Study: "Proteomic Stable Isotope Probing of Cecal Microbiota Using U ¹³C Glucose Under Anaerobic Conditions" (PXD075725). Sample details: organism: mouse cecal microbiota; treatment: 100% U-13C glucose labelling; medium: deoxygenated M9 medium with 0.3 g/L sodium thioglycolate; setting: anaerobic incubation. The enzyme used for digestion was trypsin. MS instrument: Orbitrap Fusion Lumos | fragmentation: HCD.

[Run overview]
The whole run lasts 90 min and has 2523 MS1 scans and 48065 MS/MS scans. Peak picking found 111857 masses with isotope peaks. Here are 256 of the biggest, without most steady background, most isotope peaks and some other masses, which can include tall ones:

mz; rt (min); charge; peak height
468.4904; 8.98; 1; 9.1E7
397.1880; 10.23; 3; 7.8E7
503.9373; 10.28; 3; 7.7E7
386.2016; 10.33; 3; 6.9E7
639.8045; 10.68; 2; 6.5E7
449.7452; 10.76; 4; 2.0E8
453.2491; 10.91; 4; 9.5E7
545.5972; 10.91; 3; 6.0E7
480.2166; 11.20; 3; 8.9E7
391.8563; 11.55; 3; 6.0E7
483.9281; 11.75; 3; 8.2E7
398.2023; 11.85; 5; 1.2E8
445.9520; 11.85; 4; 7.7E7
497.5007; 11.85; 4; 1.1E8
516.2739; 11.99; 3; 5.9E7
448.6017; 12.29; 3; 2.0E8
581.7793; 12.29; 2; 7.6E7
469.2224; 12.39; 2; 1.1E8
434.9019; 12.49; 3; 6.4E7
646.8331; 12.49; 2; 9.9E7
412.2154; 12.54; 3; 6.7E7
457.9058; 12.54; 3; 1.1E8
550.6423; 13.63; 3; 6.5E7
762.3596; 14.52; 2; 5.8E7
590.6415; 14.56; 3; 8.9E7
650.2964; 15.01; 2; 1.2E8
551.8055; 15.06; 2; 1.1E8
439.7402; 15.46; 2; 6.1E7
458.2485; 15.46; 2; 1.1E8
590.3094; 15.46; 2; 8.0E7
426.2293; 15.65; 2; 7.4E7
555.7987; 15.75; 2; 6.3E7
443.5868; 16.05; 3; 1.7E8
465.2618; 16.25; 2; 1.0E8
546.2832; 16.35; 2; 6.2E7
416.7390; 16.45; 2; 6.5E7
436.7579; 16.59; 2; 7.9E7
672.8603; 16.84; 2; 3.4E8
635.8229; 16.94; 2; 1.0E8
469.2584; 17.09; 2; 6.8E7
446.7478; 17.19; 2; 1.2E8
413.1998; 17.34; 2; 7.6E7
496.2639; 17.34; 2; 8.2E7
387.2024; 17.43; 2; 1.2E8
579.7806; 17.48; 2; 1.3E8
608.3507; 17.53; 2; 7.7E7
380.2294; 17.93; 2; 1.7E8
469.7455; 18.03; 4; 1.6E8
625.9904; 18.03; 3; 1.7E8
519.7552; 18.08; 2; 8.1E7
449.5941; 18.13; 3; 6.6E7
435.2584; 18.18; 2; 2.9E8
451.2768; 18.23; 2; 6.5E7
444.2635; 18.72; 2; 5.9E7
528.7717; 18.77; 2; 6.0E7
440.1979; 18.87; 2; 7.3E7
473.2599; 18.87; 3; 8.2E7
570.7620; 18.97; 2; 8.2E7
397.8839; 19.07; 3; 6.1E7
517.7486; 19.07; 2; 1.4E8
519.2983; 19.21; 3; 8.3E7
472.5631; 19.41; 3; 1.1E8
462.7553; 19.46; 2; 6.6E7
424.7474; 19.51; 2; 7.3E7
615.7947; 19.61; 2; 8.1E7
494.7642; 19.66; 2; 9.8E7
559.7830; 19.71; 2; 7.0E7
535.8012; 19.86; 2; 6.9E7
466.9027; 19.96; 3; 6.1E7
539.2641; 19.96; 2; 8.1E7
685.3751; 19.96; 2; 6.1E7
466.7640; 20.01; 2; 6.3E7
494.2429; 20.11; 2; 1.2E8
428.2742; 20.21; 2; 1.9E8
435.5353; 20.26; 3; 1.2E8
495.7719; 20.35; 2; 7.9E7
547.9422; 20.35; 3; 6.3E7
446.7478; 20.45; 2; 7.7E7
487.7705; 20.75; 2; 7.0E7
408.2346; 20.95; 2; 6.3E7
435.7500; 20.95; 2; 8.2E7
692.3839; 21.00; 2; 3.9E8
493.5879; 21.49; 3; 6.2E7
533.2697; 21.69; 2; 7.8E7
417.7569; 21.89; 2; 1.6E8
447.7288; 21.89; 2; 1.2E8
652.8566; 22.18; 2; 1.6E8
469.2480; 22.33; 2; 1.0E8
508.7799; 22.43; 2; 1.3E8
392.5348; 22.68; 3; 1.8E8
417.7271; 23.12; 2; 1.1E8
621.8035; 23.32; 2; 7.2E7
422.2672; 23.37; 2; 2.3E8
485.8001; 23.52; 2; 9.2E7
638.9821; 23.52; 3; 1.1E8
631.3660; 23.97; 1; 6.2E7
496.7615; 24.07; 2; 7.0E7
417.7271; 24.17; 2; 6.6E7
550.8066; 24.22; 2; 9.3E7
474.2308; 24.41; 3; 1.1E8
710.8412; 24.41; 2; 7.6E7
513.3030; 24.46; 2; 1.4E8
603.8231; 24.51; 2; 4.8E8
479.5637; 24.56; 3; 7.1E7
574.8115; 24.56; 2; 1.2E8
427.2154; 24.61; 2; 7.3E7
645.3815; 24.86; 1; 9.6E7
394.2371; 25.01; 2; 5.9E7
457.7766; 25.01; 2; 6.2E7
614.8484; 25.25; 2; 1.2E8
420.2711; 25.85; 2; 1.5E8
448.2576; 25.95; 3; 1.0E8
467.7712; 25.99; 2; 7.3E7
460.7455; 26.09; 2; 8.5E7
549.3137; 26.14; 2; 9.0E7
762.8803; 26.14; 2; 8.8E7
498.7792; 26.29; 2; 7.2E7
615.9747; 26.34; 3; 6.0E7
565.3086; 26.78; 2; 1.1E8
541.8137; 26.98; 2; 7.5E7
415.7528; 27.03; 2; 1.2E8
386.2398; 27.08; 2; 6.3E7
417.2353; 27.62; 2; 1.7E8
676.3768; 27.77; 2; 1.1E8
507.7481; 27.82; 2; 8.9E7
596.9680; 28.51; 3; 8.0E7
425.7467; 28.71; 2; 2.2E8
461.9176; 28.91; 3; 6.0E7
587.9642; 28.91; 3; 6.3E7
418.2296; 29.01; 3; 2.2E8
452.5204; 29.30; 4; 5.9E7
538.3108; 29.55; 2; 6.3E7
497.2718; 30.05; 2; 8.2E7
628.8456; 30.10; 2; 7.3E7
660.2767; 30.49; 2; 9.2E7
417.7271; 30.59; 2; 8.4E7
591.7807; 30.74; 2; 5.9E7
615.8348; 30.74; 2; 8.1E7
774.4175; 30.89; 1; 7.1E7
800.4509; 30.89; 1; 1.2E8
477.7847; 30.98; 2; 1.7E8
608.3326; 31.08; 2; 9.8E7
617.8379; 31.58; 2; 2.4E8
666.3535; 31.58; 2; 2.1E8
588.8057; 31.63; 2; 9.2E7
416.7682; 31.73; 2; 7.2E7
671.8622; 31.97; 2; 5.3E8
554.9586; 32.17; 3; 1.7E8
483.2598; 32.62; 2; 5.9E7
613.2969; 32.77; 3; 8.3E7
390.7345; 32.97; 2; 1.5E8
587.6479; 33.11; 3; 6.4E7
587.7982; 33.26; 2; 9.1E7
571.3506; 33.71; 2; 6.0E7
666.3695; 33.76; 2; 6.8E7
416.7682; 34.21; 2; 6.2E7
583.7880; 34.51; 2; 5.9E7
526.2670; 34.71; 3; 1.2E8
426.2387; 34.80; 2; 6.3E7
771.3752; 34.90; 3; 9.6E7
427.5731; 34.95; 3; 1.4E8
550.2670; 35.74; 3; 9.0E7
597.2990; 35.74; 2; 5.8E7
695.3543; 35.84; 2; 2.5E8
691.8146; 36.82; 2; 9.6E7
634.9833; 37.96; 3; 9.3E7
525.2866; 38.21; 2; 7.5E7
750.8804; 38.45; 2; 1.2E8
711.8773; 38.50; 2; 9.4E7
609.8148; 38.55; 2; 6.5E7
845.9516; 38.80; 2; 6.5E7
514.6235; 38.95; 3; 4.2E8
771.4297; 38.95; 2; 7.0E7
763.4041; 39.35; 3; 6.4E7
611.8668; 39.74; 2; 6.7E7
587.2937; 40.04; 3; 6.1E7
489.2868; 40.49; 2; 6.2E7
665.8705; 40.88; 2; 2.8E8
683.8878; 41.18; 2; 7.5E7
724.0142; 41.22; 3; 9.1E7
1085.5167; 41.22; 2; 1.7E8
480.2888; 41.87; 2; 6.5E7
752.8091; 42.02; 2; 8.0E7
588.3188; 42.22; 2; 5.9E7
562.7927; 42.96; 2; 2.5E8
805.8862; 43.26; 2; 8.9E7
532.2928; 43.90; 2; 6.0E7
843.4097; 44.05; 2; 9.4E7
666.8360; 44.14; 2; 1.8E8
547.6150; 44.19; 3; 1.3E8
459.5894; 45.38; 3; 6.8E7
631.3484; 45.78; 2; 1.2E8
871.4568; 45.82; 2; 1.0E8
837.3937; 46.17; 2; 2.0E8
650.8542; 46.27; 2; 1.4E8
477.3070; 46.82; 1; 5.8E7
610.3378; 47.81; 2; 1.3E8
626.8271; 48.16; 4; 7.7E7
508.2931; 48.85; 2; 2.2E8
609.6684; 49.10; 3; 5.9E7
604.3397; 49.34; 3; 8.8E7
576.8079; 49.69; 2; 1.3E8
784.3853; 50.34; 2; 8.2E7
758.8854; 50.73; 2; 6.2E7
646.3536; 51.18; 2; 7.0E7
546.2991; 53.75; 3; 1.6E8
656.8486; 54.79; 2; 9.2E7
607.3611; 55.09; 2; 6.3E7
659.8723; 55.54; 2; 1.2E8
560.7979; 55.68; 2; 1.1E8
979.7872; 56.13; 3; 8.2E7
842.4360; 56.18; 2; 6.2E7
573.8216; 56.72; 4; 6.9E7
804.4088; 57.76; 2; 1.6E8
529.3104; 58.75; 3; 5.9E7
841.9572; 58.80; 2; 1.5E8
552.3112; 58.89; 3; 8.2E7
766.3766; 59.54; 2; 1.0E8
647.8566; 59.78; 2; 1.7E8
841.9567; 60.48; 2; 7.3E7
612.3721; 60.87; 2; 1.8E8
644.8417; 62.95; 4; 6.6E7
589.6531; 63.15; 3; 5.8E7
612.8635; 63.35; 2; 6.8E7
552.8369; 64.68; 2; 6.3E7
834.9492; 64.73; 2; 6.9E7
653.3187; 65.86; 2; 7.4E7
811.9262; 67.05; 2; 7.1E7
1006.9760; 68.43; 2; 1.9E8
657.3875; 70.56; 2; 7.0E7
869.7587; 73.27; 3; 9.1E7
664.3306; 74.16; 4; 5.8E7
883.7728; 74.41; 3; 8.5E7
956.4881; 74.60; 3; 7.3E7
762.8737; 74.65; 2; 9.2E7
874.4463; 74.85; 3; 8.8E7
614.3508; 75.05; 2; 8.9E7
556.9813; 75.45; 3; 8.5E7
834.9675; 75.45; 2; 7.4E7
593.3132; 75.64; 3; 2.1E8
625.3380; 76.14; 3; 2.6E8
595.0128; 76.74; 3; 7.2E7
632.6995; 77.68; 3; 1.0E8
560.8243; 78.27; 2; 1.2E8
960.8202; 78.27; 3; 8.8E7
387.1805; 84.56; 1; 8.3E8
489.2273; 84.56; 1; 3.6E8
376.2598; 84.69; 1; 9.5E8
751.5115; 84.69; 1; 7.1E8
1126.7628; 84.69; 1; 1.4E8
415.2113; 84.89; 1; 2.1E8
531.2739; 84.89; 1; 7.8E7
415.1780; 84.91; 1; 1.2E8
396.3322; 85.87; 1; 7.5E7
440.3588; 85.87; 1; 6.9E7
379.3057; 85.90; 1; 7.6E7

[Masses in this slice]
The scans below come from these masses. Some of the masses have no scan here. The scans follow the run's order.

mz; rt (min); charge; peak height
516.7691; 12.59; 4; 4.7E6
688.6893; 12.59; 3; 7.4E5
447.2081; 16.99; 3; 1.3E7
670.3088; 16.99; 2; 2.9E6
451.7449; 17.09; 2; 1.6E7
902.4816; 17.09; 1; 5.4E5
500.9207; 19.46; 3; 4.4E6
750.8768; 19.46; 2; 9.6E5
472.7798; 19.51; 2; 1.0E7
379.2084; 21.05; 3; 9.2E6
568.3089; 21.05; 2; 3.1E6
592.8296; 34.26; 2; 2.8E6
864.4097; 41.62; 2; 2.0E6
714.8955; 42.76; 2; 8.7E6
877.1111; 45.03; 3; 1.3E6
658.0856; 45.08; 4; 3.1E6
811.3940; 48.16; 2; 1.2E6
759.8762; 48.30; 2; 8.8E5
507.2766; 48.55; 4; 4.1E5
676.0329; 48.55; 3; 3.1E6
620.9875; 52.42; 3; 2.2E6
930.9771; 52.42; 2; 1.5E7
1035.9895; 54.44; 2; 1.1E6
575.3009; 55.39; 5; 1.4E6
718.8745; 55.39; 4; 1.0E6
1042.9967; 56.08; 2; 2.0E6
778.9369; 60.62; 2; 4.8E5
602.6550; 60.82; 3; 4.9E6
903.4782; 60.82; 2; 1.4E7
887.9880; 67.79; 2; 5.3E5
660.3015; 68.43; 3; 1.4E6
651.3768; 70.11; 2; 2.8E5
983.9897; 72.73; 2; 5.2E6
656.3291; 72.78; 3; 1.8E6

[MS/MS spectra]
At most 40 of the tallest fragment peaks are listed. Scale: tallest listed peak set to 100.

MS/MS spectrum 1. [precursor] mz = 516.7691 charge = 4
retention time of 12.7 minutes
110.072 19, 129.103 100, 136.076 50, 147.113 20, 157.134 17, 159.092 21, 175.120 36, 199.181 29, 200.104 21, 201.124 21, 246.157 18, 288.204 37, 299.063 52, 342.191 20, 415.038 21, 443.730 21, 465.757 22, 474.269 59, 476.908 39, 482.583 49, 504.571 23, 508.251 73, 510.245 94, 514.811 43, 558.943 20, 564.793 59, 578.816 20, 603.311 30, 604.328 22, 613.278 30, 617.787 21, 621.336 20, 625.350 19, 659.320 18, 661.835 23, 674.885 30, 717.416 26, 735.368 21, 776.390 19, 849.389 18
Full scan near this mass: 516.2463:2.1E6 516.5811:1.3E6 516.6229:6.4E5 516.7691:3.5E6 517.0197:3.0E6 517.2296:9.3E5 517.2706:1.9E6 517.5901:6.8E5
Rank 1: HMKPTQANPDGGIIEKEAK
Confidence: 90%
What each peak is:
- imm. H, 110.07
- y1-H2O+, 129.10
- y1+, 147.11
- y2-NH3+, 201.12
- y11++, 578.82
- y5+, 604.33
- b12++, 617.79
- y6+, 717.42
- b7-H2O+, 776.39

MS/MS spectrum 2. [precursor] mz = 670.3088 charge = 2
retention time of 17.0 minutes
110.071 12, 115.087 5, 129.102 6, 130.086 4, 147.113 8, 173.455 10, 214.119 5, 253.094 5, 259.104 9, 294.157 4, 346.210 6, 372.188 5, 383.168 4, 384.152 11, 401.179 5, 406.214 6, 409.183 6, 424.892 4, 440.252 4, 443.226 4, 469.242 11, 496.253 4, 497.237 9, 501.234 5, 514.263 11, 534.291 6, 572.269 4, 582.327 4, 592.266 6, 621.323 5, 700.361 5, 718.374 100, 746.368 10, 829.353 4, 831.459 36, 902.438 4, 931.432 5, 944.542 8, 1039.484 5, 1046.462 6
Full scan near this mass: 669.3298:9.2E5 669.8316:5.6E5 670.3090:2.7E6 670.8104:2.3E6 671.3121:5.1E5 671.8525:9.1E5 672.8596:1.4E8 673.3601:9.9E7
Rank 1: VGHDAGSFYC(+57.02)VK
Confidence: 90%
What each peak is:
- imm. H, 110.07
- a2+, 129.10
- y1-NH3+, 130.09
- y1+, 147.11
- b3+, 294.16
- y3+, 406.21
- b4+, 409.18
- y10++, 592.27
- y8+, 931.43
- y9+, 1046.46

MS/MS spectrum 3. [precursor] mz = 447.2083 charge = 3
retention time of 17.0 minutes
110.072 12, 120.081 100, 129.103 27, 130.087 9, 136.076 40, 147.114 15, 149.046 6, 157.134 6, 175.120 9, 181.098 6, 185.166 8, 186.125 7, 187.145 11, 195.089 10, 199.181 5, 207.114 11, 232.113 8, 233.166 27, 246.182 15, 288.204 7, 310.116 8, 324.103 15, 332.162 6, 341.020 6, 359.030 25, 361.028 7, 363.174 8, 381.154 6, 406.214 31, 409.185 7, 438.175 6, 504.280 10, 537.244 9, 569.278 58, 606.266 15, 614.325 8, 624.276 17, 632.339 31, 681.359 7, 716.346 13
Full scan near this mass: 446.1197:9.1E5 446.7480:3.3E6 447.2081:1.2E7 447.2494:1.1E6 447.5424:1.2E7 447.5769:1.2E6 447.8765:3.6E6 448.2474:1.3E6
The same neutral mass as scan 2, at another charge and at about the same time. The peaks in common include scan 2's b4+, y1+ and y3+.
Rank 1: VGHDAGSFYC(+57.02)VK
Confidence: 99%
What each peak is:
- imm. H, 110.07
- imm. F, 120.08
- a2+, 129.10
- y1-NH3+, 130.09
- imm. Y, 136.08
- y1+, 147.11
- GH internal, 195.09
- y2+, 246.18
- GHD internal, 310.12
- YC(+57.02) internal, 324.10
- GHDA internal, 381.15
- y3+, 406.21
- b4+, 409.19
- b6+, 537.24
- y4+, 569.28
- b7-H2O+, 606.27
- b7+, 624.28
- y5+, 716.35

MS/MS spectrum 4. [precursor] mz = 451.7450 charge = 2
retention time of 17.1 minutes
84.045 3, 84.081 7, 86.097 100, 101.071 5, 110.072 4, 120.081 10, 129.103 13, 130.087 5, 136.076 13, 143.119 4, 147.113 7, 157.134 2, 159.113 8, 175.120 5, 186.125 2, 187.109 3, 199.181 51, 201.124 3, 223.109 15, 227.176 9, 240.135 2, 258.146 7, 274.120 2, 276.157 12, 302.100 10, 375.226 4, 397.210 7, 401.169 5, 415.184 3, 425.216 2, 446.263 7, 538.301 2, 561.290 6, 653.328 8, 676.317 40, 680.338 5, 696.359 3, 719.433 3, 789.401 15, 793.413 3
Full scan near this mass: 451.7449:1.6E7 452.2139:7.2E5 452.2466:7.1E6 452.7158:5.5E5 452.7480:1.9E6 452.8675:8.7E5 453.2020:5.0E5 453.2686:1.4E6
Rank 1: LLDDAVEK
Confidence: 99%
What each peak is:
- imm. E-H2O, 84.05
- imm. K-NH3, 84.08
- imm. L/I, 86.10
- y1-H2O+, 129.10
- y1-NH3+, 130.09
- y1+, 147.11
- a2+, 199.18
- b2+, 227.18
- y2-H2O+, 258.15
- y2+, 276.16
- DDA internal, 302.10
- y3+, 375.23
- DDAV internal, 401.17
- LDDA internal, 415.18
- y4+, 446.26
- y5+, 561.29
- y6+, 676.32
- y7+, 789.40

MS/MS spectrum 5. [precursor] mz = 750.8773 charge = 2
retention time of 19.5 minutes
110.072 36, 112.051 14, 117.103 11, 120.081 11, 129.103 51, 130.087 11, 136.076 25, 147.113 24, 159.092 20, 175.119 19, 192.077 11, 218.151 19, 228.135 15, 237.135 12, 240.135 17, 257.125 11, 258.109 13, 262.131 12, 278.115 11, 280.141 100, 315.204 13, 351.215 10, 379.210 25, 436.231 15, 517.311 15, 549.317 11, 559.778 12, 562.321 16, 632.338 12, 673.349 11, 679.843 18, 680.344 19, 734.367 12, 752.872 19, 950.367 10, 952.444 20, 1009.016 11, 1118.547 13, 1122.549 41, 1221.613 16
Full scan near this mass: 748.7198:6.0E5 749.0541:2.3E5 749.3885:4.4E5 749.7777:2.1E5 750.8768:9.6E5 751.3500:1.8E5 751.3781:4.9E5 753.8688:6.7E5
Rank 1: AAHVGLSMGDGTSVAK
Confidence: 99%
What each peak is:
- imm. H, 110.07
- y1-H2O+, 129.10
- y1-NH3+, 130.09
- y1+, 147.11
- y2+, 218.15
- HV internal, 237.14
- b3-H2O+, 262.13
- b3+, 280.14
- a4+, 351.22
- b4+, 379.21
- b5+, 436.23
- b6+, 549.32
- y6+, 562.32
- y14++, 679.84
- y14++ 13C, 680.34
- y8+, 734.37
- y10+, 952.44
- y12+, 1122.55
- y13+, 1221.61

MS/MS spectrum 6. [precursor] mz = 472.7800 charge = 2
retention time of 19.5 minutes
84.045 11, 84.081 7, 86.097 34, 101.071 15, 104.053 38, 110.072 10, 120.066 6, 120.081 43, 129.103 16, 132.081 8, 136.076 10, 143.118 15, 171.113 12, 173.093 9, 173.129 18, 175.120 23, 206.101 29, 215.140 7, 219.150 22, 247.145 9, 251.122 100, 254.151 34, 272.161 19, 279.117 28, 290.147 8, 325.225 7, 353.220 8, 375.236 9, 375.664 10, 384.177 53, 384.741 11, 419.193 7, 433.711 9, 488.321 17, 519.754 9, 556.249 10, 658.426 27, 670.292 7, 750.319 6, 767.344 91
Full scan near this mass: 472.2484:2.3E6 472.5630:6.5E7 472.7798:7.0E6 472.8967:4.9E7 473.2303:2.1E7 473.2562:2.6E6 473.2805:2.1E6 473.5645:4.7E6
Rank 1: ASQGILTVR
Confidence: 90%
What each peak is:
- imm. Q-NH3, 84.05
- imm. L/I, 86.10
- imm. Q, 101.07
- y1+, 175.12
- y3+, 375.24
- y7-H2O++, 384.74
- y4+, 488.32
- y6+, 658.43

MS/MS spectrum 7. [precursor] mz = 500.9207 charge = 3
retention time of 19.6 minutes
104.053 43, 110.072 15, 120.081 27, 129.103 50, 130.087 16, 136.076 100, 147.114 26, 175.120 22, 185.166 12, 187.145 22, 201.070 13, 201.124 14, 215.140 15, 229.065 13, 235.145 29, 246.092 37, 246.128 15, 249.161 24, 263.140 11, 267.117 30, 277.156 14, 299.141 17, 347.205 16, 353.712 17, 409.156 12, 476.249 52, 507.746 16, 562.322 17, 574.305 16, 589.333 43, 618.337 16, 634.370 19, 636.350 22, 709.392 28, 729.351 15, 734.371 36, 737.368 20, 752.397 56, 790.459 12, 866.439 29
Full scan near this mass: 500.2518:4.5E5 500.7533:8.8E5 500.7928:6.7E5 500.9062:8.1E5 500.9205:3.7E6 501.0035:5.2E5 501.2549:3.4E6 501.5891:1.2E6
The same neutral mass as scan 5, in a different charge state and at about the same time. Recurring here: that scan's y1+, y6+ and y8+.
Rank 1: AAHVGLSMGDGTSVAK
Confidence: 90%
What each peak is:
- imm. M, 104.05
- imm. H, 110.07
- y1-H2O+, 129.10
- y1-NH3+, 130.09
- y1+, 147.11
- y2-NH3+, 201.12
- y6+, 562.32
- b7-H2O+, 618.34
- b7+, 636.35
- y8+, 734.37

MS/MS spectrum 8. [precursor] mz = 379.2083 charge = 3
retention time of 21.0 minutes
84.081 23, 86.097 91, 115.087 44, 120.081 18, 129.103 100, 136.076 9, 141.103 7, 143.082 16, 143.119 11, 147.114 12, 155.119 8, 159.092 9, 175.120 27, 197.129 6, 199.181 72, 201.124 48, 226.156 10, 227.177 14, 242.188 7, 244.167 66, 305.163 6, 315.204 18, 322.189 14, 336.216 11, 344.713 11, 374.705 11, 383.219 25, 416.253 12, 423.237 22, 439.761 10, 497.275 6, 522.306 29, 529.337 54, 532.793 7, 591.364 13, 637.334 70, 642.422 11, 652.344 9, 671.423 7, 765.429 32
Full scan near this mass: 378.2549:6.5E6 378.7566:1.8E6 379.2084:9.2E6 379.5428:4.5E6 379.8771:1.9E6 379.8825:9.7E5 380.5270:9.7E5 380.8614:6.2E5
Rank 1: AADIKDVTFR
Confidence: 99%
What each peak is:
- imm. K-NH3, 84.08
- imm. L/I, 86.10
- a2+, 115.09
- imm. F, 120.08
- b2+, 143.08
- y1+, 175.12
- VT internal, 201.12
- IK internal, 242.19
- y2-NH3+, 305.16
- y2+, 322.19
- y6-NH3++, 374.71
- y6++, 383.22
- y3+, 423.24
- y7++, 439.76
- y8++, 497.28
- y4+, 522.31
- y9++, 532.79
- y5+, 637.33
- y6+, 765.43

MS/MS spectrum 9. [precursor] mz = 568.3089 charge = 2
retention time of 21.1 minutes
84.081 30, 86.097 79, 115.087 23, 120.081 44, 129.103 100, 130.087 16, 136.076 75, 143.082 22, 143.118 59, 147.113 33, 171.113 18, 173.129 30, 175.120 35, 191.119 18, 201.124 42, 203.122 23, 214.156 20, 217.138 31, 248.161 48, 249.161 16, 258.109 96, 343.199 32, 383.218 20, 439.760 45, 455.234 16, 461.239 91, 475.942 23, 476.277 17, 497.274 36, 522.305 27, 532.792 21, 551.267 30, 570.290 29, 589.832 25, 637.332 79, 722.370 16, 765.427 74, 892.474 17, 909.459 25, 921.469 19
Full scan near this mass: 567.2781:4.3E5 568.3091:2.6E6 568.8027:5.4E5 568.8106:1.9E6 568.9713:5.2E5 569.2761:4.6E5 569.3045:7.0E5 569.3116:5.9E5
The same neutral mass as scan 8, in a different charge state and at about the same time. Shared peaks include that scan's y1+, y4+, y5+, y6+, y6++, y7++, y8++ and y9++.
Rank 1: AADIKDVTFR
Confidence: 99%
What each peak is:
- imm. K-NH3, 84.08
- imm. L/I, 86.10
- a2+, 115.09
- imm. F, 120.08
- b2+, 143.08
- y1+, 175.12
- b3+, 258.11
- KDV internal, 343.20
- y6++, 383.22
- y7++, 439.76
- y8++, 497.27
- y4+, 522.31
- y9++, 532.79
- y5+, 637.33
- y6+, 765.43

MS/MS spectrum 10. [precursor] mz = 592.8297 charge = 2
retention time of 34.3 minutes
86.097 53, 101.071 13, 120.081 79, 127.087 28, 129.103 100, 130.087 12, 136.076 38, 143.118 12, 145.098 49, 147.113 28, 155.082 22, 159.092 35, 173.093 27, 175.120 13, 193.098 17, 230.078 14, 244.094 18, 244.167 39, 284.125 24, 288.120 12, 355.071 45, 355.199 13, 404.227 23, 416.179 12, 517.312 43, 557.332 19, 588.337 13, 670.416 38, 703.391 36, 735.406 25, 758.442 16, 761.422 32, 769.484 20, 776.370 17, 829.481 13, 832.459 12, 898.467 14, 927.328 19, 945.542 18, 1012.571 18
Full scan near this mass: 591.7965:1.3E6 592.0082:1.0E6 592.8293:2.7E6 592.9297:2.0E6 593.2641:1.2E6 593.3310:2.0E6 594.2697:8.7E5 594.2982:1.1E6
Rank 1: TADQVLALEPK
Confidence: 99%
What each peak is:
- imm. L/I, 86.10
- imm. Q, 101.07
- y1-H2O+, 129.10
- y1-NH3+, 130.09
- a2+, 145.10
- y1+, 147.11
- b2-H2O+, 155.08
- b2+, 173.09
- y2+, 244.17
- b3+, 288.12
- y3-H2O+, 355.20
- b4+, 416.18
- y5+, 557.33
- y6+, 670.42
- y7+, 769.48
- y9+, 1012.57

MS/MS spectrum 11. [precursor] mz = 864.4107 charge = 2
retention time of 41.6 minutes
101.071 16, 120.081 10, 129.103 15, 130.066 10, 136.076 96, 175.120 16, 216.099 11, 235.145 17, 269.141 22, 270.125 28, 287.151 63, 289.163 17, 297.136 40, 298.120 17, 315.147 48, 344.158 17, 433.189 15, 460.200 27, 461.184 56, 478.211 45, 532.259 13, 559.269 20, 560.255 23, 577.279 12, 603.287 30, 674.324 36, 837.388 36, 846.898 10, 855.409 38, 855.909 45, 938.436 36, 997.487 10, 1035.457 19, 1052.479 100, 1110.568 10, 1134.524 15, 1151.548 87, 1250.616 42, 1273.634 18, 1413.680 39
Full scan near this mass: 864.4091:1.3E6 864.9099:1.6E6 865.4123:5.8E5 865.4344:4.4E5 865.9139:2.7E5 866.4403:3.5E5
Rank 1: QWYVVNTYAGQENR
Confidence: 99%
What each peak is:
- a1+, 101.07
- imm. Y, 136.08
- y1+, 175.12
- NT internal, 216.10
- a2+, 287.15
- y2+, 289.16
- b2-H2O+, 297.14
- b2-NH3+, 298.12
- b2+, 315.15
- b3-H2O+, 460.20
- b3-NH3+, 461.18
- b3+, 478.21
- b4-H2O+, 559.27
- b4-NH3+, 560.26
- b4+, 577.28
- y5+, 603.29
- y6+, 674.32
- y7+, 837.39
- prec-H2O++, 855.41
- prec-H2O++ 13C, 855.91
- y8+, 938.44
- y9-NH3+, 1035.46
- y9+, 1052.48
- y10-NH3+, 1134.52
- y10+, 1151.55
- y11+, 1250.62
- y12+, 1413.68

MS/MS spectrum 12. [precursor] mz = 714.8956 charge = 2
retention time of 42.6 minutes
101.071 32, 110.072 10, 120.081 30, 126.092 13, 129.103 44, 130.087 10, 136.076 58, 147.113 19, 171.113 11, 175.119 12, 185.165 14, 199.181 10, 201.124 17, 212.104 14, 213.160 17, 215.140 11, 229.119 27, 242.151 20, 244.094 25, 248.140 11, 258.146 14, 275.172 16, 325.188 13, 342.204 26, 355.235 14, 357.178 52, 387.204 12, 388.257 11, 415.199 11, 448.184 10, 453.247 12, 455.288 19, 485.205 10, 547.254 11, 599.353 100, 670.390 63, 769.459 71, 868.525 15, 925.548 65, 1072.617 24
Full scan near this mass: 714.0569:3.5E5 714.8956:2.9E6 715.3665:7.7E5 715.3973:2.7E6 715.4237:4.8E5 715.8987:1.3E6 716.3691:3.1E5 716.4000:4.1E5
Rank 1: IDQFGVVAPNIQK
Confidence: 99%
What each peak is:
- imm. Q, 101.07
- imm. F, 120.08
- y1-H2O+, 129.10
- y1-NH3+, 130.09
- y1+, 147.11
- VA internal, 171.11
- a2+, 201.12
- PN internal, 212.10
- b2+, 229.12
- IQ internal, 242.15
- DQ internal, 244.09
- y2-NH3+, 258.15
- y2+, 275.17
- PNI internal, 325.19
- b3+, 357.18
- y3+, 388.26
- DQFG internal, 448.18
- PNIQ internal, 453.25
- y5+, 599.35
- y6+, 670.39
- y7+, 769.46
- y8+, 868.53
- y9+, 925.55
- y10+, 1072.62

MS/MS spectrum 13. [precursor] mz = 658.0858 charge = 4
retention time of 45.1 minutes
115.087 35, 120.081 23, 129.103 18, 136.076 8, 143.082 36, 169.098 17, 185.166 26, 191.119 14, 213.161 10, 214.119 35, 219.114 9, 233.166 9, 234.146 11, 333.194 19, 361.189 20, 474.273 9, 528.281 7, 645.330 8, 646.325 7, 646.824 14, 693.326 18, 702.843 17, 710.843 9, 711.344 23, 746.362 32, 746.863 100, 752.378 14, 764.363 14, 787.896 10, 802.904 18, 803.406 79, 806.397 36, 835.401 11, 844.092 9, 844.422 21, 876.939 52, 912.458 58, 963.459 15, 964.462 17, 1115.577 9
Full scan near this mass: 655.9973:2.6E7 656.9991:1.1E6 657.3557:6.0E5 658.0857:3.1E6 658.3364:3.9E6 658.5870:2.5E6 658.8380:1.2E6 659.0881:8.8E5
Rank 1: VLSERVD(+14.02)GNAAVDFANIDKAPEER
Confidence: 20%
Close rivals: VLSE(+14.02)RVDGNAAVDFANIDKAPEER (prob. 10%)
What each peak is, taking the likeliest candidate:
- imm. F, 120.08
- a2+, 185.17
- b2+, 213.16
- b10++, 528.28
- y11++, 645.33
- y12++, 702.84
- y13++, 752.38
- y14++, 787.90
- y22+++, 806.40
- y23+++, 844.09
- y7+, 844.42
- y18-H2O++, 964.46

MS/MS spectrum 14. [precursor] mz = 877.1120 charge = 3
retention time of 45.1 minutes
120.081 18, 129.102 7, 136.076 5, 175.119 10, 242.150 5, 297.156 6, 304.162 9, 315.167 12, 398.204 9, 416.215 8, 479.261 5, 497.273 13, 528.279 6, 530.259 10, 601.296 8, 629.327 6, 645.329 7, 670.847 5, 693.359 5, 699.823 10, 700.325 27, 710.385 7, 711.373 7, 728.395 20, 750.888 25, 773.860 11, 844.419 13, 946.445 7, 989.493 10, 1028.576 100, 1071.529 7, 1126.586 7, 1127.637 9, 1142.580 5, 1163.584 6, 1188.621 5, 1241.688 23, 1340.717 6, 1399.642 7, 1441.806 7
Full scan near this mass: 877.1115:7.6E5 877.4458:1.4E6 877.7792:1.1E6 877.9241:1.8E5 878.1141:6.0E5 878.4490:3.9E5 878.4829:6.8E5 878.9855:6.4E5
Rank 1: VLSERVD(+14.02)GNAAVDFANIDKAPEER
Confidence: 20%
Close rivals: VLSE(+14.02)RVDGNAAVDFANIDKAPEER (prob. 10%)
What each peak is, taking the likeliest candidate:
- imm. F, 120.08
- y1+, 175.12
- AAV internal, 242.15
- y2+, 304.16
- DKA internal, 315.17
- b10++, 528.28
- y4+, 530.26
- y5+, 601.30
- y11++, 645.33
- b13++, 670.85
- y6-H2O+, 711.37
- y7+, 844.42
- b11+, 1126.59
- y10+, 1142.58
- b22++, 1163.58

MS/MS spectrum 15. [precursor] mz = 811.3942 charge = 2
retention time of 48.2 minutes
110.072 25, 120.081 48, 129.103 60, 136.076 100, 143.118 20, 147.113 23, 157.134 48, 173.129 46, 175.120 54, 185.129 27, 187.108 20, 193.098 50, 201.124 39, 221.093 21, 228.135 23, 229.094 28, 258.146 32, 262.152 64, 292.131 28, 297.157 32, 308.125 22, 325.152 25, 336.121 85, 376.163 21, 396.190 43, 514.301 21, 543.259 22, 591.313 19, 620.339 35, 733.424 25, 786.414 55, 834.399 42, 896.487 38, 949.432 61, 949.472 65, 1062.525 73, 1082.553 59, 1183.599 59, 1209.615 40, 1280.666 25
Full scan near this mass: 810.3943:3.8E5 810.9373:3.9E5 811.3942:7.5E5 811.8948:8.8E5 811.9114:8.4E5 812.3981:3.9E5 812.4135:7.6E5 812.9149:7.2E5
Rank 1: ALNNFIDNETLDSR
Confidence: 99%
What each peak is:
- imm. F, 120.08
- a2+, 157.13
- y1+, 175.12
- b2+, 185.13
- y2+, 262.15
- NNF internal, 376.16
- b4-NH3+, 396.19
- b5-NH3+, 543.26
- y5+, 591.31
- y7+, 834.40
- y8+, 949.43

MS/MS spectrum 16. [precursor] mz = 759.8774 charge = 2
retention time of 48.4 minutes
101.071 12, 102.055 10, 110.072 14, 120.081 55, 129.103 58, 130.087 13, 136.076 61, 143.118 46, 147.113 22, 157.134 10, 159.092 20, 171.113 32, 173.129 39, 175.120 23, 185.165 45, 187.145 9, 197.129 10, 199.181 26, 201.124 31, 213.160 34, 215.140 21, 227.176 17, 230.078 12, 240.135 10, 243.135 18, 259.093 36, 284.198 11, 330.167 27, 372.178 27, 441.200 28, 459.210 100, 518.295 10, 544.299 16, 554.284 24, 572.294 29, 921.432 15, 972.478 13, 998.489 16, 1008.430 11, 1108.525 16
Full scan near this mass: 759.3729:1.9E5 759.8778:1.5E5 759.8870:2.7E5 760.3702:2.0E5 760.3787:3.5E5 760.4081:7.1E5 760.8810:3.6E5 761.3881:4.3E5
Rank 1: LVVAQYDFGSEYK
Confidence: 40%
What each peak is:
- imm. Q, 101.07
- imm. E, 102.06
- imm. F, 120.08
- y1-H2O+, 129.10
- y1-NH3+, 130.09
- imm. Y, 136.08
- y1+, 147.11
- a2+, 185.17
- b2+, 213.16
- y8+, 1008.43

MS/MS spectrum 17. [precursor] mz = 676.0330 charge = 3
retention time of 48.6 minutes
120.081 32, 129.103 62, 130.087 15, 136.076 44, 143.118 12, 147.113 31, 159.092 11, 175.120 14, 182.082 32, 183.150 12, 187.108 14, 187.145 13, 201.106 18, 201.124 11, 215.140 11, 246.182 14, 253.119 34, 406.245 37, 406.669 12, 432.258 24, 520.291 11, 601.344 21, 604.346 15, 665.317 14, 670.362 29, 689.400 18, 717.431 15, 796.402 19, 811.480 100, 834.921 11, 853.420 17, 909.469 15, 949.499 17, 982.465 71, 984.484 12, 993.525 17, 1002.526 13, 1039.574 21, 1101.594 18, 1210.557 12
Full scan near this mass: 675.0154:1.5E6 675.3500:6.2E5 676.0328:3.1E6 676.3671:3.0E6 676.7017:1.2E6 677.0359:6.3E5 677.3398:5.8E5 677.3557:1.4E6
Rank 1: KGGTFLLNTTFDKDEIVK
Confidence: 90%
What each peak is:
- imm. F, 120.08
- y1-H2O+, 129.10
- y1-NH3+, 130.09
- y1+, 147.11
- y2+, 246.18
- b6+, 604.35
- prec-NH3+++, 670.36
- b7+, 717.43
- y17++, 949.50
- y8+, 993.53

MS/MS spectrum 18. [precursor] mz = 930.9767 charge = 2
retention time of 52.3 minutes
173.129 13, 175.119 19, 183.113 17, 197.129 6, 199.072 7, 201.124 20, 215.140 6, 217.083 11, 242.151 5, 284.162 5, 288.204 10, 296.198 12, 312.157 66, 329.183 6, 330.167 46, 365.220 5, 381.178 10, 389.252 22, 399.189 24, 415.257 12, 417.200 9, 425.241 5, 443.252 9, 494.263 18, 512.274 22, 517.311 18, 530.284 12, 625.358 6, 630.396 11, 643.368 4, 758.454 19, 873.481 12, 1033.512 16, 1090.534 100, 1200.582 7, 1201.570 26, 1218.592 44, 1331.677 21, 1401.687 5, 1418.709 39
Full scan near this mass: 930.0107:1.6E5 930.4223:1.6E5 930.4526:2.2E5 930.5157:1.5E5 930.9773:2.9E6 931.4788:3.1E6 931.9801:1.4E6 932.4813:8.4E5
Rank 1: ISEISLQGC(+57.02)DQLQTLR
Confidence: 99%
What each peak is:
- a2+, 173.13
- y1+, 175.12
- b2-H2O+, 183.11
- TL-H2O internal, 197.13
- SE-H2O internal, 199.07
- b2+, 201.12
- TL internal, 215.14
- SE internal, 217.08
- LQ internal, 242.15
- y2+, 288.20
- b3-H2O+, 312.16
- SLQ internal, 329.18
- b3+, 330.17
- y3+, 389.25
- a4+, 415.26
- SEIS internal, 417.20
- b4-H2O+, 425.24
- b4+, 443.25
- b5-H2O+, 512.27
- y4+, 517.31
- b5+, 530.28
- b6-H2O+, 625.36
- y5+, 630.40
- b6+, 643.37
- y6+, 758.45
- y7+, 873.48
- y8+, 1033.51
- y9+, 1090.53
- y10-H2O+, 1200.58
- y10-NH3+, 1201.57
- y10+, 1218.59
- y11+, 1331.68
- y12-NH3+, 1401.69
- y12+, 1418.71

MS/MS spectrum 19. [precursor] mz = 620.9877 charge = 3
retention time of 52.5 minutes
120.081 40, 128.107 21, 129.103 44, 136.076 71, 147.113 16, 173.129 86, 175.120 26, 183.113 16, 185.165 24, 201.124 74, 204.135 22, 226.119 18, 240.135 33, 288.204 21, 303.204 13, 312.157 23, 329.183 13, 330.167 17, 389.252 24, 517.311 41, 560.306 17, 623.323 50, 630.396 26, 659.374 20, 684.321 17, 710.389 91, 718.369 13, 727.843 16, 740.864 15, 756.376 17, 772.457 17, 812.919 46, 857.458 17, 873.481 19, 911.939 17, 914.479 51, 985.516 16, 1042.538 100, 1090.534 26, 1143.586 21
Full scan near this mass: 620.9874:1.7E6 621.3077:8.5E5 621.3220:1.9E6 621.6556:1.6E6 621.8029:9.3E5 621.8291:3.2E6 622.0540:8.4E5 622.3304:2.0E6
The same neutral mass as scan 18, in a different charge state and at about the same time. Shared peaks include that scan's b3+, y1+, y2+, y3+, y4+, y5+, y7+ and y9+.
Rank 1: ISEISLQGC(+57.02)DQLQTLR
Confidence: 99%
What each peak is:
- a2+, 173.13
- y1+, 175.12
- b2-H2O+, 183.11
- b2+, 201.12
- y2+, 288.20
- b3-H2O+, 312.16
- b3+, 330.17
- y3+, 389.25
- y4+, 517.31
- y5+, 630.40
- y7+, 873.48
- y9+, 1090.53
Probable second peptide in the scan: VTGAGFPFYVGK, 2+, precursor 621.83. Ions: y1+ 147.11, y2+ 204.14, y3+ 303.20, b4+ 329.18, y6+ 710.39, y7+ 857.46, y8+ 914.48, y9+ 985.52, y10+ 1042.54, y11+ 1143.59

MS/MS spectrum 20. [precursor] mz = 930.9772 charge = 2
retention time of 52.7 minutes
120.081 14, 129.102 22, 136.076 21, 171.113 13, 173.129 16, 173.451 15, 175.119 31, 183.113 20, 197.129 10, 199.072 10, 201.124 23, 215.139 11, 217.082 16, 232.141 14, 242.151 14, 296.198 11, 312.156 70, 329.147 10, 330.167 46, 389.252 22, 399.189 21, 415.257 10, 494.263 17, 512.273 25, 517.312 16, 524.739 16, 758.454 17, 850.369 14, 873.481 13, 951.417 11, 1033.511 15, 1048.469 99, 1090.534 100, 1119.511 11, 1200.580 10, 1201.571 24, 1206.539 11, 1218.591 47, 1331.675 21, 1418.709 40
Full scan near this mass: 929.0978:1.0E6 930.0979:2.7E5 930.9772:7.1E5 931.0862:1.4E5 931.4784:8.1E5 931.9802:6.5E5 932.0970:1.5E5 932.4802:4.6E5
Same precursor as scan 18 and at about the same time. Recurring here: scan 18's y4+, y6+, y7+, y8+, y9+, y10+, y11+ and y12+.
Rank 1: ISEISLQGC(+57.02)DQLQTLR
Confidence: 99%
What each peak is:
- a2+, 173.13
- y1+, 175.12
- b2-H2O+, 183.11
- TL-H2O internal, 197.13
- SE-H2O internal, 199.07
- b2+, 201.12
- TL internal, 215.14
- SE internal, 217.08
- LQ internal, 242.15
- b3-H2O+, 312.16
- b3+, 330.17
- y3+, 389.25
- b5-H2O+, 512.27
- y4+, 517.31
- y6+, 758.45
- y7+, 873.48
- y8+, 1033.51
- y9+, 1090.53
- y10-H2O+, 1200.58
- y10-NH3+, 1201.57
- y10+, 1218.59
- y11+, 1331.68
- y12+, 1418.71

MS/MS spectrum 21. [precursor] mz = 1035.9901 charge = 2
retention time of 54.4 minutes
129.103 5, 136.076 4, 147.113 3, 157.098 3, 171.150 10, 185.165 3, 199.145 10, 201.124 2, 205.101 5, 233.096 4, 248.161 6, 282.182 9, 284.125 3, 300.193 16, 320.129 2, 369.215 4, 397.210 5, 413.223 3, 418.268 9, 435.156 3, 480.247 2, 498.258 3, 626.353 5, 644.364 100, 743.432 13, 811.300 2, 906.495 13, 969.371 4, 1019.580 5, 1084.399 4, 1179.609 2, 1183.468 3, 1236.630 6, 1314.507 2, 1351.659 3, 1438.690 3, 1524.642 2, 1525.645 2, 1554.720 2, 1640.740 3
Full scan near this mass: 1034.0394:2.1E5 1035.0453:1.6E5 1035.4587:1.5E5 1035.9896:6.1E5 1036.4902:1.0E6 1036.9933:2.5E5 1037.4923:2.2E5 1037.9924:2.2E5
Rank 1: VVTMSDSDGC(+57.02)IYVPEGLTK
Confidence: 99%
What each peak is:
- y1-H2O+, 129.10
- imm. Y, 136.08
- y1+, 147.11
- a2+, 171.15
- b2+, 199.15
- VT internal, 201.12
- TM-CO internal, 205.10
- TM internal, 233.10
- y2+, 248.16
- b3-H2O+, 282.18
- PEG internal, 284.13
- b3+, 300.19
- TMS internal, 320.13
- PEGL internal, 397.21
- b4-H2O+, 413.22
- y4+, 418.27
- TMSD internal, 435.16
- PEGLT internal, 498.26
- y6-H2O+, 626.35
- y6+, 644.36
- y7+, 743.43
- y8+, 906.50
- y9+, 1019.58
- y10+, 1179.61
- y11+, 1236.63
- y12+, 1351.66
- y13+, 1438.69
- y15+, 1640.74

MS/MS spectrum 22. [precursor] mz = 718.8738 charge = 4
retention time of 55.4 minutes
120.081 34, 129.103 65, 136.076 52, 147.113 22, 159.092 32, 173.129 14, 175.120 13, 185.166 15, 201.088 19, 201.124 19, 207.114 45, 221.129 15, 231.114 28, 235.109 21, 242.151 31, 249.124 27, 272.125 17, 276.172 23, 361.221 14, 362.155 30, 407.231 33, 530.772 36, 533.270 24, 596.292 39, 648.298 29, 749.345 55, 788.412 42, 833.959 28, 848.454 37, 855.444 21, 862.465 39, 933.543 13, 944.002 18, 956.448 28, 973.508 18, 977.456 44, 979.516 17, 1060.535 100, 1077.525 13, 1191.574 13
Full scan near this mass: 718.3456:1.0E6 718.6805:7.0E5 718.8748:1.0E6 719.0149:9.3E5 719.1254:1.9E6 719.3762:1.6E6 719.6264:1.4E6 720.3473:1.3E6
Rank 1: AYFKPEGEKLDLEAYNAGDKILPYK
Confidence: 90%
What each peak is:
- imm. F, 120.08
- y1-H2O+, 129.10
- imm. Y, 136.08
- y1+, 147.11
- a2+, 207.11
- b2+, 235.11
- y3+, 407.23
- y21+++, 788.41
- y15++, 855.44
- y8+, 933.54

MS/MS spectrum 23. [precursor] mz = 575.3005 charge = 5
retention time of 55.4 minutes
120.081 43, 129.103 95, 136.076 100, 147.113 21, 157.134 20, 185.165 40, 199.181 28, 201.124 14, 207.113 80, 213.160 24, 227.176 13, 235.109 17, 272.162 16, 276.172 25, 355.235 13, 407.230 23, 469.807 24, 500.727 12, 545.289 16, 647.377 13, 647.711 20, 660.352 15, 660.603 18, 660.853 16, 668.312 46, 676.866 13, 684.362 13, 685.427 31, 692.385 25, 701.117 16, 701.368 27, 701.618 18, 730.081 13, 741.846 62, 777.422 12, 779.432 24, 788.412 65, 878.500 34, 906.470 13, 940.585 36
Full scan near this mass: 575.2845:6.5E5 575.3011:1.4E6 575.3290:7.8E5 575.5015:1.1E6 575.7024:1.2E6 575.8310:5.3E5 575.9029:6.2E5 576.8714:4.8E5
The same neutral mass as scan 22, at another charge and at about the same time. The peaks in common include scan 22's b2+, y1+, y3+ and y21+++.
Rank 1: AYFKPEGEKLDLEAYNAGDKILPYK
Confidence: 60%
What each peak is:
- imm. F, 120.08
- y1-H2O+, 129.10
- imm. Y, 136.08
- y1+, 147.11
- a2+, 207.11
- b2+, 235.11
- y3+, 407.23
- y12++, 676.87
- y21+++, 788.41

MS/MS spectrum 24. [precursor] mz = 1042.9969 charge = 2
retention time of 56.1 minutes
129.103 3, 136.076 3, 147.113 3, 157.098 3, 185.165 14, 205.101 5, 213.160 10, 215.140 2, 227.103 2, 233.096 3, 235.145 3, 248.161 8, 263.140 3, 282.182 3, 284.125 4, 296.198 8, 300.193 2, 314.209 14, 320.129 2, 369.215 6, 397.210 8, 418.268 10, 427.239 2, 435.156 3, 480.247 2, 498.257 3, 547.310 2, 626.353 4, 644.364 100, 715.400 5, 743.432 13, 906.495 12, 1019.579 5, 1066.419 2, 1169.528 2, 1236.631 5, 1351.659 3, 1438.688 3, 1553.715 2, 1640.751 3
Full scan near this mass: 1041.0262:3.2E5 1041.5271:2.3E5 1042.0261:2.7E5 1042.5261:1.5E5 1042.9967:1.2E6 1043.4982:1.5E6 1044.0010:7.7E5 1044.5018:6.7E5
Rank 1: none found

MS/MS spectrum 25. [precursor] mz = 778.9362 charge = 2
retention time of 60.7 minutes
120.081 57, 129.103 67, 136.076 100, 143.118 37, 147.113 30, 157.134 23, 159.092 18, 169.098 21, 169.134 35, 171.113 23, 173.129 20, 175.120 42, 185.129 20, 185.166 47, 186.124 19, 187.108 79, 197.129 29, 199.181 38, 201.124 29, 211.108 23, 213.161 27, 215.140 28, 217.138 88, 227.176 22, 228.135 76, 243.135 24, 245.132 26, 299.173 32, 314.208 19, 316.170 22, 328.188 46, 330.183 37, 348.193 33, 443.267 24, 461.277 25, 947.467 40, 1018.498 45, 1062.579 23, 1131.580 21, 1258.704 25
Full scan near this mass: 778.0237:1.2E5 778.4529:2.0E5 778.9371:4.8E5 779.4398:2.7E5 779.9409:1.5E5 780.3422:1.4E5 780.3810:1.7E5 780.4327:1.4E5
Rank 1: VQAPVGQLEFEVIK
Confidence: 65%
What each peak is:
- imm. F, 120.08
- y1-H2O+, 129.10
- y1+, 147.11
- b2-NH3+, 211.11
- b2+, 228.14
- b3+, 299.17
- y9+, 1062.58
- y11+, 1258.70
Probable second peptide in the scan: IVDVLAEQADMVVR, 2+, precursor 779.42. Ions: y1+ 175.12, b2+ 213.16, b3+ 328.19, y8+ 947.47, y9+ 1018.50, y10+ 1131.58

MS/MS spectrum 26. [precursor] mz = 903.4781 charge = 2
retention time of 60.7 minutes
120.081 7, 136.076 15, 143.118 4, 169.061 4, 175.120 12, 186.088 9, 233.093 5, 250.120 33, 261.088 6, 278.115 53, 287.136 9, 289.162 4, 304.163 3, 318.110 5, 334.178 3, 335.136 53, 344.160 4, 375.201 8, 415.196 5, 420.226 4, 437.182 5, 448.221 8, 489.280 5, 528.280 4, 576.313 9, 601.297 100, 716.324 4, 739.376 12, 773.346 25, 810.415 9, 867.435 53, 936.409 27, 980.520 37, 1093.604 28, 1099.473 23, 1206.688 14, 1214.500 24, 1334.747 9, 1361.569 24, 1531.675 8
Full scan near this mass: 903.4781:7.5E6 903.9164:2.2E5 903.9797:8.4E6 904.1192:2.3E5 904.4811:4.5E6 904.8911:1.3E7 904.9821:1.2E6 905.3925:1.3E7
Rank 1: GQTGQQLLLGAYSSLNR
Confidence: 99%
What each peak is:
- imm. Y, 136.08
- b2-NH3+, 169.06
- y1+, 175.12
- b2+, 186.09
- b3+, 287.14
- y2+, 289.16
- b4+, 344.16
- QTGQ internal, 415.20
- y4+, 489.28
- y5+, 576.31
- y6+, 739.38
- y7+, 810.42
- y8+, 867.44
- y9+, 980.52
- y10+, 1093.60
- y11+, 1206.69
- y12+, 1334.75

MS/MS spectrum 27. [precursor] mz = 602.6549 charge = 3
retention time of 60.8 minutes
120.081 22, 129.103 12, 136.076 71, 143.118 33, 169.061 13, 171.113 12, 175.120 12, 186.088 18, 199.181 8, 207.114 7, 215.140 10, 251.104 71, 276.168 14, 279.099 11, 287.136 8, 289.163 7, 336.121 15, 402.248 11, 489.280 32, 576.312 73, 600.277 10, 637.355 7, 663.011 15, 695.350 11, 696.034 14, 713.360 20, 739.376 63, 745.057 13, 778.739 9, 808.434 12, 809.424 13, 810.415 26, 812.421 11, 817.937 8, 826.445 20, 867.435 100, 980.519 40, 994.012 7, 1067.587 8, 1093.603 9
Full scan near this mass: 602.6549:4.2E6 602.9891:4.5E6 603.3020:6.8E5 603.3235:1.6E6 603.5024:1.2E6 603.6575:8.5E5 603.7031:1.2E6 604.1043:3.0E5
Same neutral mass as scan 26, in a different charge state and at about the same time. The peaks in common include scan 26's y2+, y4+, y5+, y6+, y7+, y8+, y9+ and y10+.
Rank 1: GQTGQQLLLGAYSSLNR
Confidence: 99%
What each peak is:
- imm. Y, 136.08
- LG-CO internal, 143.12
- b2-NH3+, 169.06
- LG internal, 171.11
- y1+, 175.12
- b2+, 186.09
- YS internal, 251.10
- b3+, 287.14
- y2+, 289.16
- y3+, 402.25
- y4+, 489.28
- y5+, 576.31
- b6+, 600.28
- b7-H2O+, 695.35
- b7+, 713.36
- y6+, 739.38
- b8-H2O+, 808.43
- b8-NH3+, 809.42
- y7+, 810.42
- b8+, 826.45
- y8+, 867.44
- y9+, 980.52
- b11+, 1067.59
- y10+, 1093.60

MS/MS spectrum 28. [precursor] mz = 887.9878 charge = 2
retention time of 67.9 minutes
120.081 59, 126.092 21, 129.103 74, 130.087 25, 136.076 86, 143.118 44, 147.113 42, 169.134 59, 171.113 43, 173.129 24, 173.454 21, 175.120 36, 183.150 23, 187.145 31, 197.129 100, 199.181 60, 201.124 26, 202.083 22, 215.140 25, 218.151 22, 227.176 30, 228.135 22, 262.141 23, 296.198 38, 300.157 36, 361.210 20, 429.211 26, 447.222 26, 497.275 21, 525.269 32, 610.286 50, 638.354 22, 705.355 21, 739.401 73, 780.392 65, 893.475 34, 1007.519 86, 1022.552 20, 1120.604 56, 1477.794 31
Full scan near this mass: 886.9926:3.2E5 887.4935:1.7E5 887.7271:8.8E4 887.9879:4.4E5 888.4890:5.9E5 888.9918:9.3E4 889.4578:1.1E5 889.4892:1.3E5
Rank 1: LLSNNLINLGIYNDAK
Confidence: 99%
What each peak is:
- y1-H2O+, 129.10
- y1-NH3+, 130.09
- imm. Y, 136.08
- LG-CO internal, 143.12
- y1+, 147.11
- LG internal, 171.11
- a2+, 199.18
- y2-NH3+, 201.12
- SN internal, 202.08
- y2+, 218.15
- b2+, 227.18
- NL internal, 228.14
- b3-H2O+, 296.20
- y4-H2O+, 429.21
- y4+, 447.22
- b5-NH3+, 525.27
- y5+, 610.29
- b6-NH3+, 638.35
- y6-H2O+, 705.36
- y7+, 780.39
- y8+, 893.48
- y9+, 1007.52
- y10+, 1120.60

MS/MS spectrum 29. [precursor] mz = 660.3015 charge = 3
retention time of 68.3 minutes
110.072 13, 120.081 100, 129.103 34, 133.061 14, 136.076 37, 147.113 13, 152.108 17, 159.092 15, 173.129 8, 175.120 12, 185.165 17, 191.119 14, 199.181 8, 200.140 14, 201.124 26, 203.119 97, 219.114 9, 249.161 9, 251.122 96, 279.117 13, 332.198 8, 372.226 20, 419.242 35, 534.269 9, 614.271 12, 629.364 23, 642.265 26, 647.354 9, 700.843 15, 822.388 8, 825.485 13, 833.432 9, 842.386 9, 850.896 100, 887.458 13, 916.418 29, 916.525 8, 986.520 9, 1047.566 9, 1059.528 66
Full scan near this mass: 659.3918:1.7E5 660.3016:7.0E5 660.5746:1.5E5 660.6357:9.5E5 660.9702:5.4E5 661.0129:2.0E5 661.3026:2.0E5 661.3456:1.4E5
Rank 1: FMGNEFGHPEWIDFPR
Confidence: 99%
What each peak is:
- imm. H, 110.07
- imm. F, 120.08
- imm. W, 159.09
- y1+, 175.12
- a2+, 251.12
- b2+, 279.12
- y3+, 419.24
- y4+, 534.27
- y5+, 647.35
- y11++, 700.84
- y13++, 822.39
- y6+, 833.43
- y14-NH3++, 842.39
- y14++, 850.90
- y15++, 916.42
- y8+, 1059.53

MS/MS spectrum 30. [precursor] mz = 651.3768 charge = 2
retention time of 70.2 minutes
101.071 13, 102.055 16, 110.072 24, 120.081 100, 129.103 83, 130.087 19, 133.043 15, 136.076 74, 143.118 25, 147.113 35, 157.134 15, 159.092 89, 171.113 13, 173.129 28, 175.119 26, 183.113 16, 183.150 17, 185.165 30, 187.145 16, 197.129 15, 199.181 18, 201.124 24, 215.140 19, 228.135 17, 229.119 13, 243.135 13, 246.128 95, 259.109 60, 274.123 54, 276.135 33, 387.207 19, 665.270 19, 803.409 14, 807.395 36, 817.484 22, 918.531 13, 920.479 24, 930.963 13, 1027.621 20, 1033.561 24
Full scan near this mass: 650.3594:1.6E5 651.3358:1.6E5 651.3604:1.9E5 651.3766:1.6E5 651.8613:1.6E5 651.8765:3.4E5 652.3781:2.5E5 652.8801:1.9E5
Rank 1: LNGVLDFISPVK
Confidence: 50%
What each peak is:
- imm. F, 120.08
- y1-H2O+, 129.10
- y1-NH3+, 130.09
- y1+, 147.11
- b2+, 228.14
- y8+, 918.53

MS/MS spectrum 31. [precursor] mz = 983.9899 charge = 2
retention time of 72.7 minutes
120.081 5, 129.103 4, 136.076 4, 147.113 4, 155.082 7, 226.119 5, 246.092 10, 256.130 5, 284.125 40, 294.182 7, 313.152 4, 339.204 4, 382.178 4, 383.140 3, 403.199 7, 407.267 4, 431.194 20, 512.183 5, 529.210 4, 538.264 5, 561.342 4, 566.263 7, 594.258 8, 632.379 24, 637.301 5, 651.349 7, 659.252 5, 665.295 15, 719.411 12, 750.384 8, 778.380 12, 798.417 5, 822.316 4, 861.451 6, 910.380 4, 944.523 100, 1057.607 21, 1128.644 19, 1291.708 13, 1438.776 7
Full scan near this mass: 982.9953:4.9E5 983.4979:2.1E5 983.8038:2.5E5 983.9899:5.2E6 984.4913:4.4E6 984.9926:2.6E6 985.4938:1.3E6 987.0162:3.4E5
Rank 1: MNPGEFYALPQSPQLFK
Confidence: 98%
What each peak is:
- imm. F, 120.08
- y1-H2O+, 129.10
- imm. Y, 136.08
- y1+, 147.11
- PG internal, 155.08
- PQ internal, 226.12
- b2+, 246.09
- PGE internal, 284.13
- y2+, 294.18
- PQS internal, 313.15
- LPQ internal, 339.20
- FYA internal, 382.18
- b4-NH3+, 383.14
- y3+, 407.27
- PGEF internal, 431.19
- b5-NH3+, 512.18
- b5+, 529.21
- PQSPQ internal, 538.26
- PGEFY internal, 594.26
- y5+, 632.38
- PQSPQL internal, 651.35
- b6-NH3+, 659.25
- PGEFYA internal, 665.30
- y6+, 719.41
- b7-NH3+, 822.32
- y15++, 861.45
- b8+, 910.38
- y8+, 944.52
- y9+, 1057.61
- y10+, 1128.64
- y11+, 1291.71
- y12+, 1438.78

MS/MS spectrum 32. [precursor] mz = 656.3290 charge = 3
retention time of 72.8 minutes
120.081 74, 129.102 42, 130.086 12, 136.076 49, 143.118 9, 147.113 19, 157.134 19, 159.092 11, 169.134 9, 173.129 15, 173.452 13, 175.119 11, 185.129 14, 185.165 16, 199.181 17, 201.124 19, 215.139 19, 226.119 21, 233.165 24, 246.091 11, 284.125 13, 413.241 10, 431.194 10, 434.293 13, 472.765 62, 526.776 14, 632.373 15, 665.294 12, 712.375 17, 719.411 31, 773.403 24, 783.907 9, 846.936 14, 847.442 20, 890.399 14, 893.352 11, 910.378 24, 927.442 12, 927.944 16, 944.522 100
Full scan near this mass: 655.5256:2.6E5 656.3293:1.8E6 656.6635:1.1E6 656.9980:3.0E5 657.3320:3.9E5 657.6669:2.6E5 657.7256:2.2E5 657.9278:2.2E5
Same neutral mass as scan 31, at another charge and at about the same time. Recurring here: scan 31's b2+, b8+, y1+, y5+, y6+ and y8+.
Rank 1: MNPGEFYALPQSPQLFK
Confidence: 90%
What each peak is:
- imm. F, 120.08
- y1-H2O+, 129.10
- y1-NH3+, 130.09
- imm. Y, 136.08
- y1+, 147.11
- AL-CO internal, 157.13
- AL internal, 185.13
- PQ internal, 226.12
- b2+, 246.09
- PGE internal, 284.13
- PGEF internal, 431.19
- y8++, 472.77
- y5+, 632.37
- PGEFYA internal, 665.29
- y6+, 719.41
- b8-NH3+, 893.35
- b8+, 910.38
- y8+, 944.52

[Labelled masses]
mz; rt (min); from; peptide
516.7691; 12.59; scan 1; HMKPTQANPDGGIIEKEAK
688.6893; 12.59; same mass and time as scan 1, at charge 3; HMKPTQANPDGGIIEKEAK
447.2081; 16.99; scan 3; VGHDAGSFYC(+57.02)VK
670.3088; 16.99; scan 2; VGHDAGSFYC(+57.02)VK
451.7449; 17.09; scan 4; LLDDAVEK
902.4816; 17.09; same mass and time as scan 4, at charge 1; LLDDAVEK
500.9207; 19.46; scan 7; AAHVGLSMGDGTSVAK
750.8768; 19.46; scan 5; AAHVGLSMGDGTSVAK
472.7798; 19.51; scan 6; ASQGILTVR
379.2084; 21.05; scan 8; AADIKDVTFR
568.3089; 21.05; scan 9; AADIKDVTFR
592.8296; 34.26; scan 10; TADQVLALEPK
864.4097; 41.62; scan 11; QWYVVNTYAGQENR
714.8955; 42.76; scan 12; IDQFGVVAPNIQK
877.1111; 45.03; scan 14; VLSERVD(+14.02)GNAAVDFANIDKAPEER (only a guess)
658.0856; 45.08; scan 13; VLSERVD(+14.02)GNAAVDFANIDKAPEER (only a guess)
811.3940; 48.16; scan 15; ALNNFIDNETLDSR
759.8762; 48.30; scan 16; LVVAQYDFGSEYK (only a guess)
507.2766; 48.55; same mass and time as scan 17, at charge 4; KGGTFLLNTTFDKDEIVK
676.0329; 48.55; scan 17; KGGTFLLNTTFDKDEIVK
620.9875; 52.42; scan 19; ISEISLQGC(+57.02)DQLQTLR
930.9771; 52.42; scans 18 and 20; ISEISLQGC(+57.02)DQLQTLR
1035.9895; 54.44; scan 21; VVTMSDSDGC(+57.02)IYVPEGLTK
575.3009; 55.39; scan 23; AYFKPEGEKLDLEAYNAGDKILPYK (uncertain)
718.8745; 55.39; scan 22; AYFKPEGEKLDLEAYNAGDKILPYK
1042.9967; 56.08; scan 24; unknown
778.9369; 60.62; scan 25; VQAPVGQLEFEVIK (uncertain)
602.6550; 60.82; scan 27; GQTGQQLLLGAYSSLNR
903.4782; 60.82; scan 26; GQTGQQLLLGAYSSLNR
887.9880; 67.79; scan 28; LLSNNLINLGIYNDAK
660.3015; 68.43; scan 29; FMGNEFGHPEWIDFPR
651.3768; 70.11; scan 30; LNGVLDFISPVK (uncertain)
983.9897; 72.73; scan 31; MNPGEFYALPQSPQLFK
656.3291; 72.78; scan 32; MNPGEFYALPQSPQLFK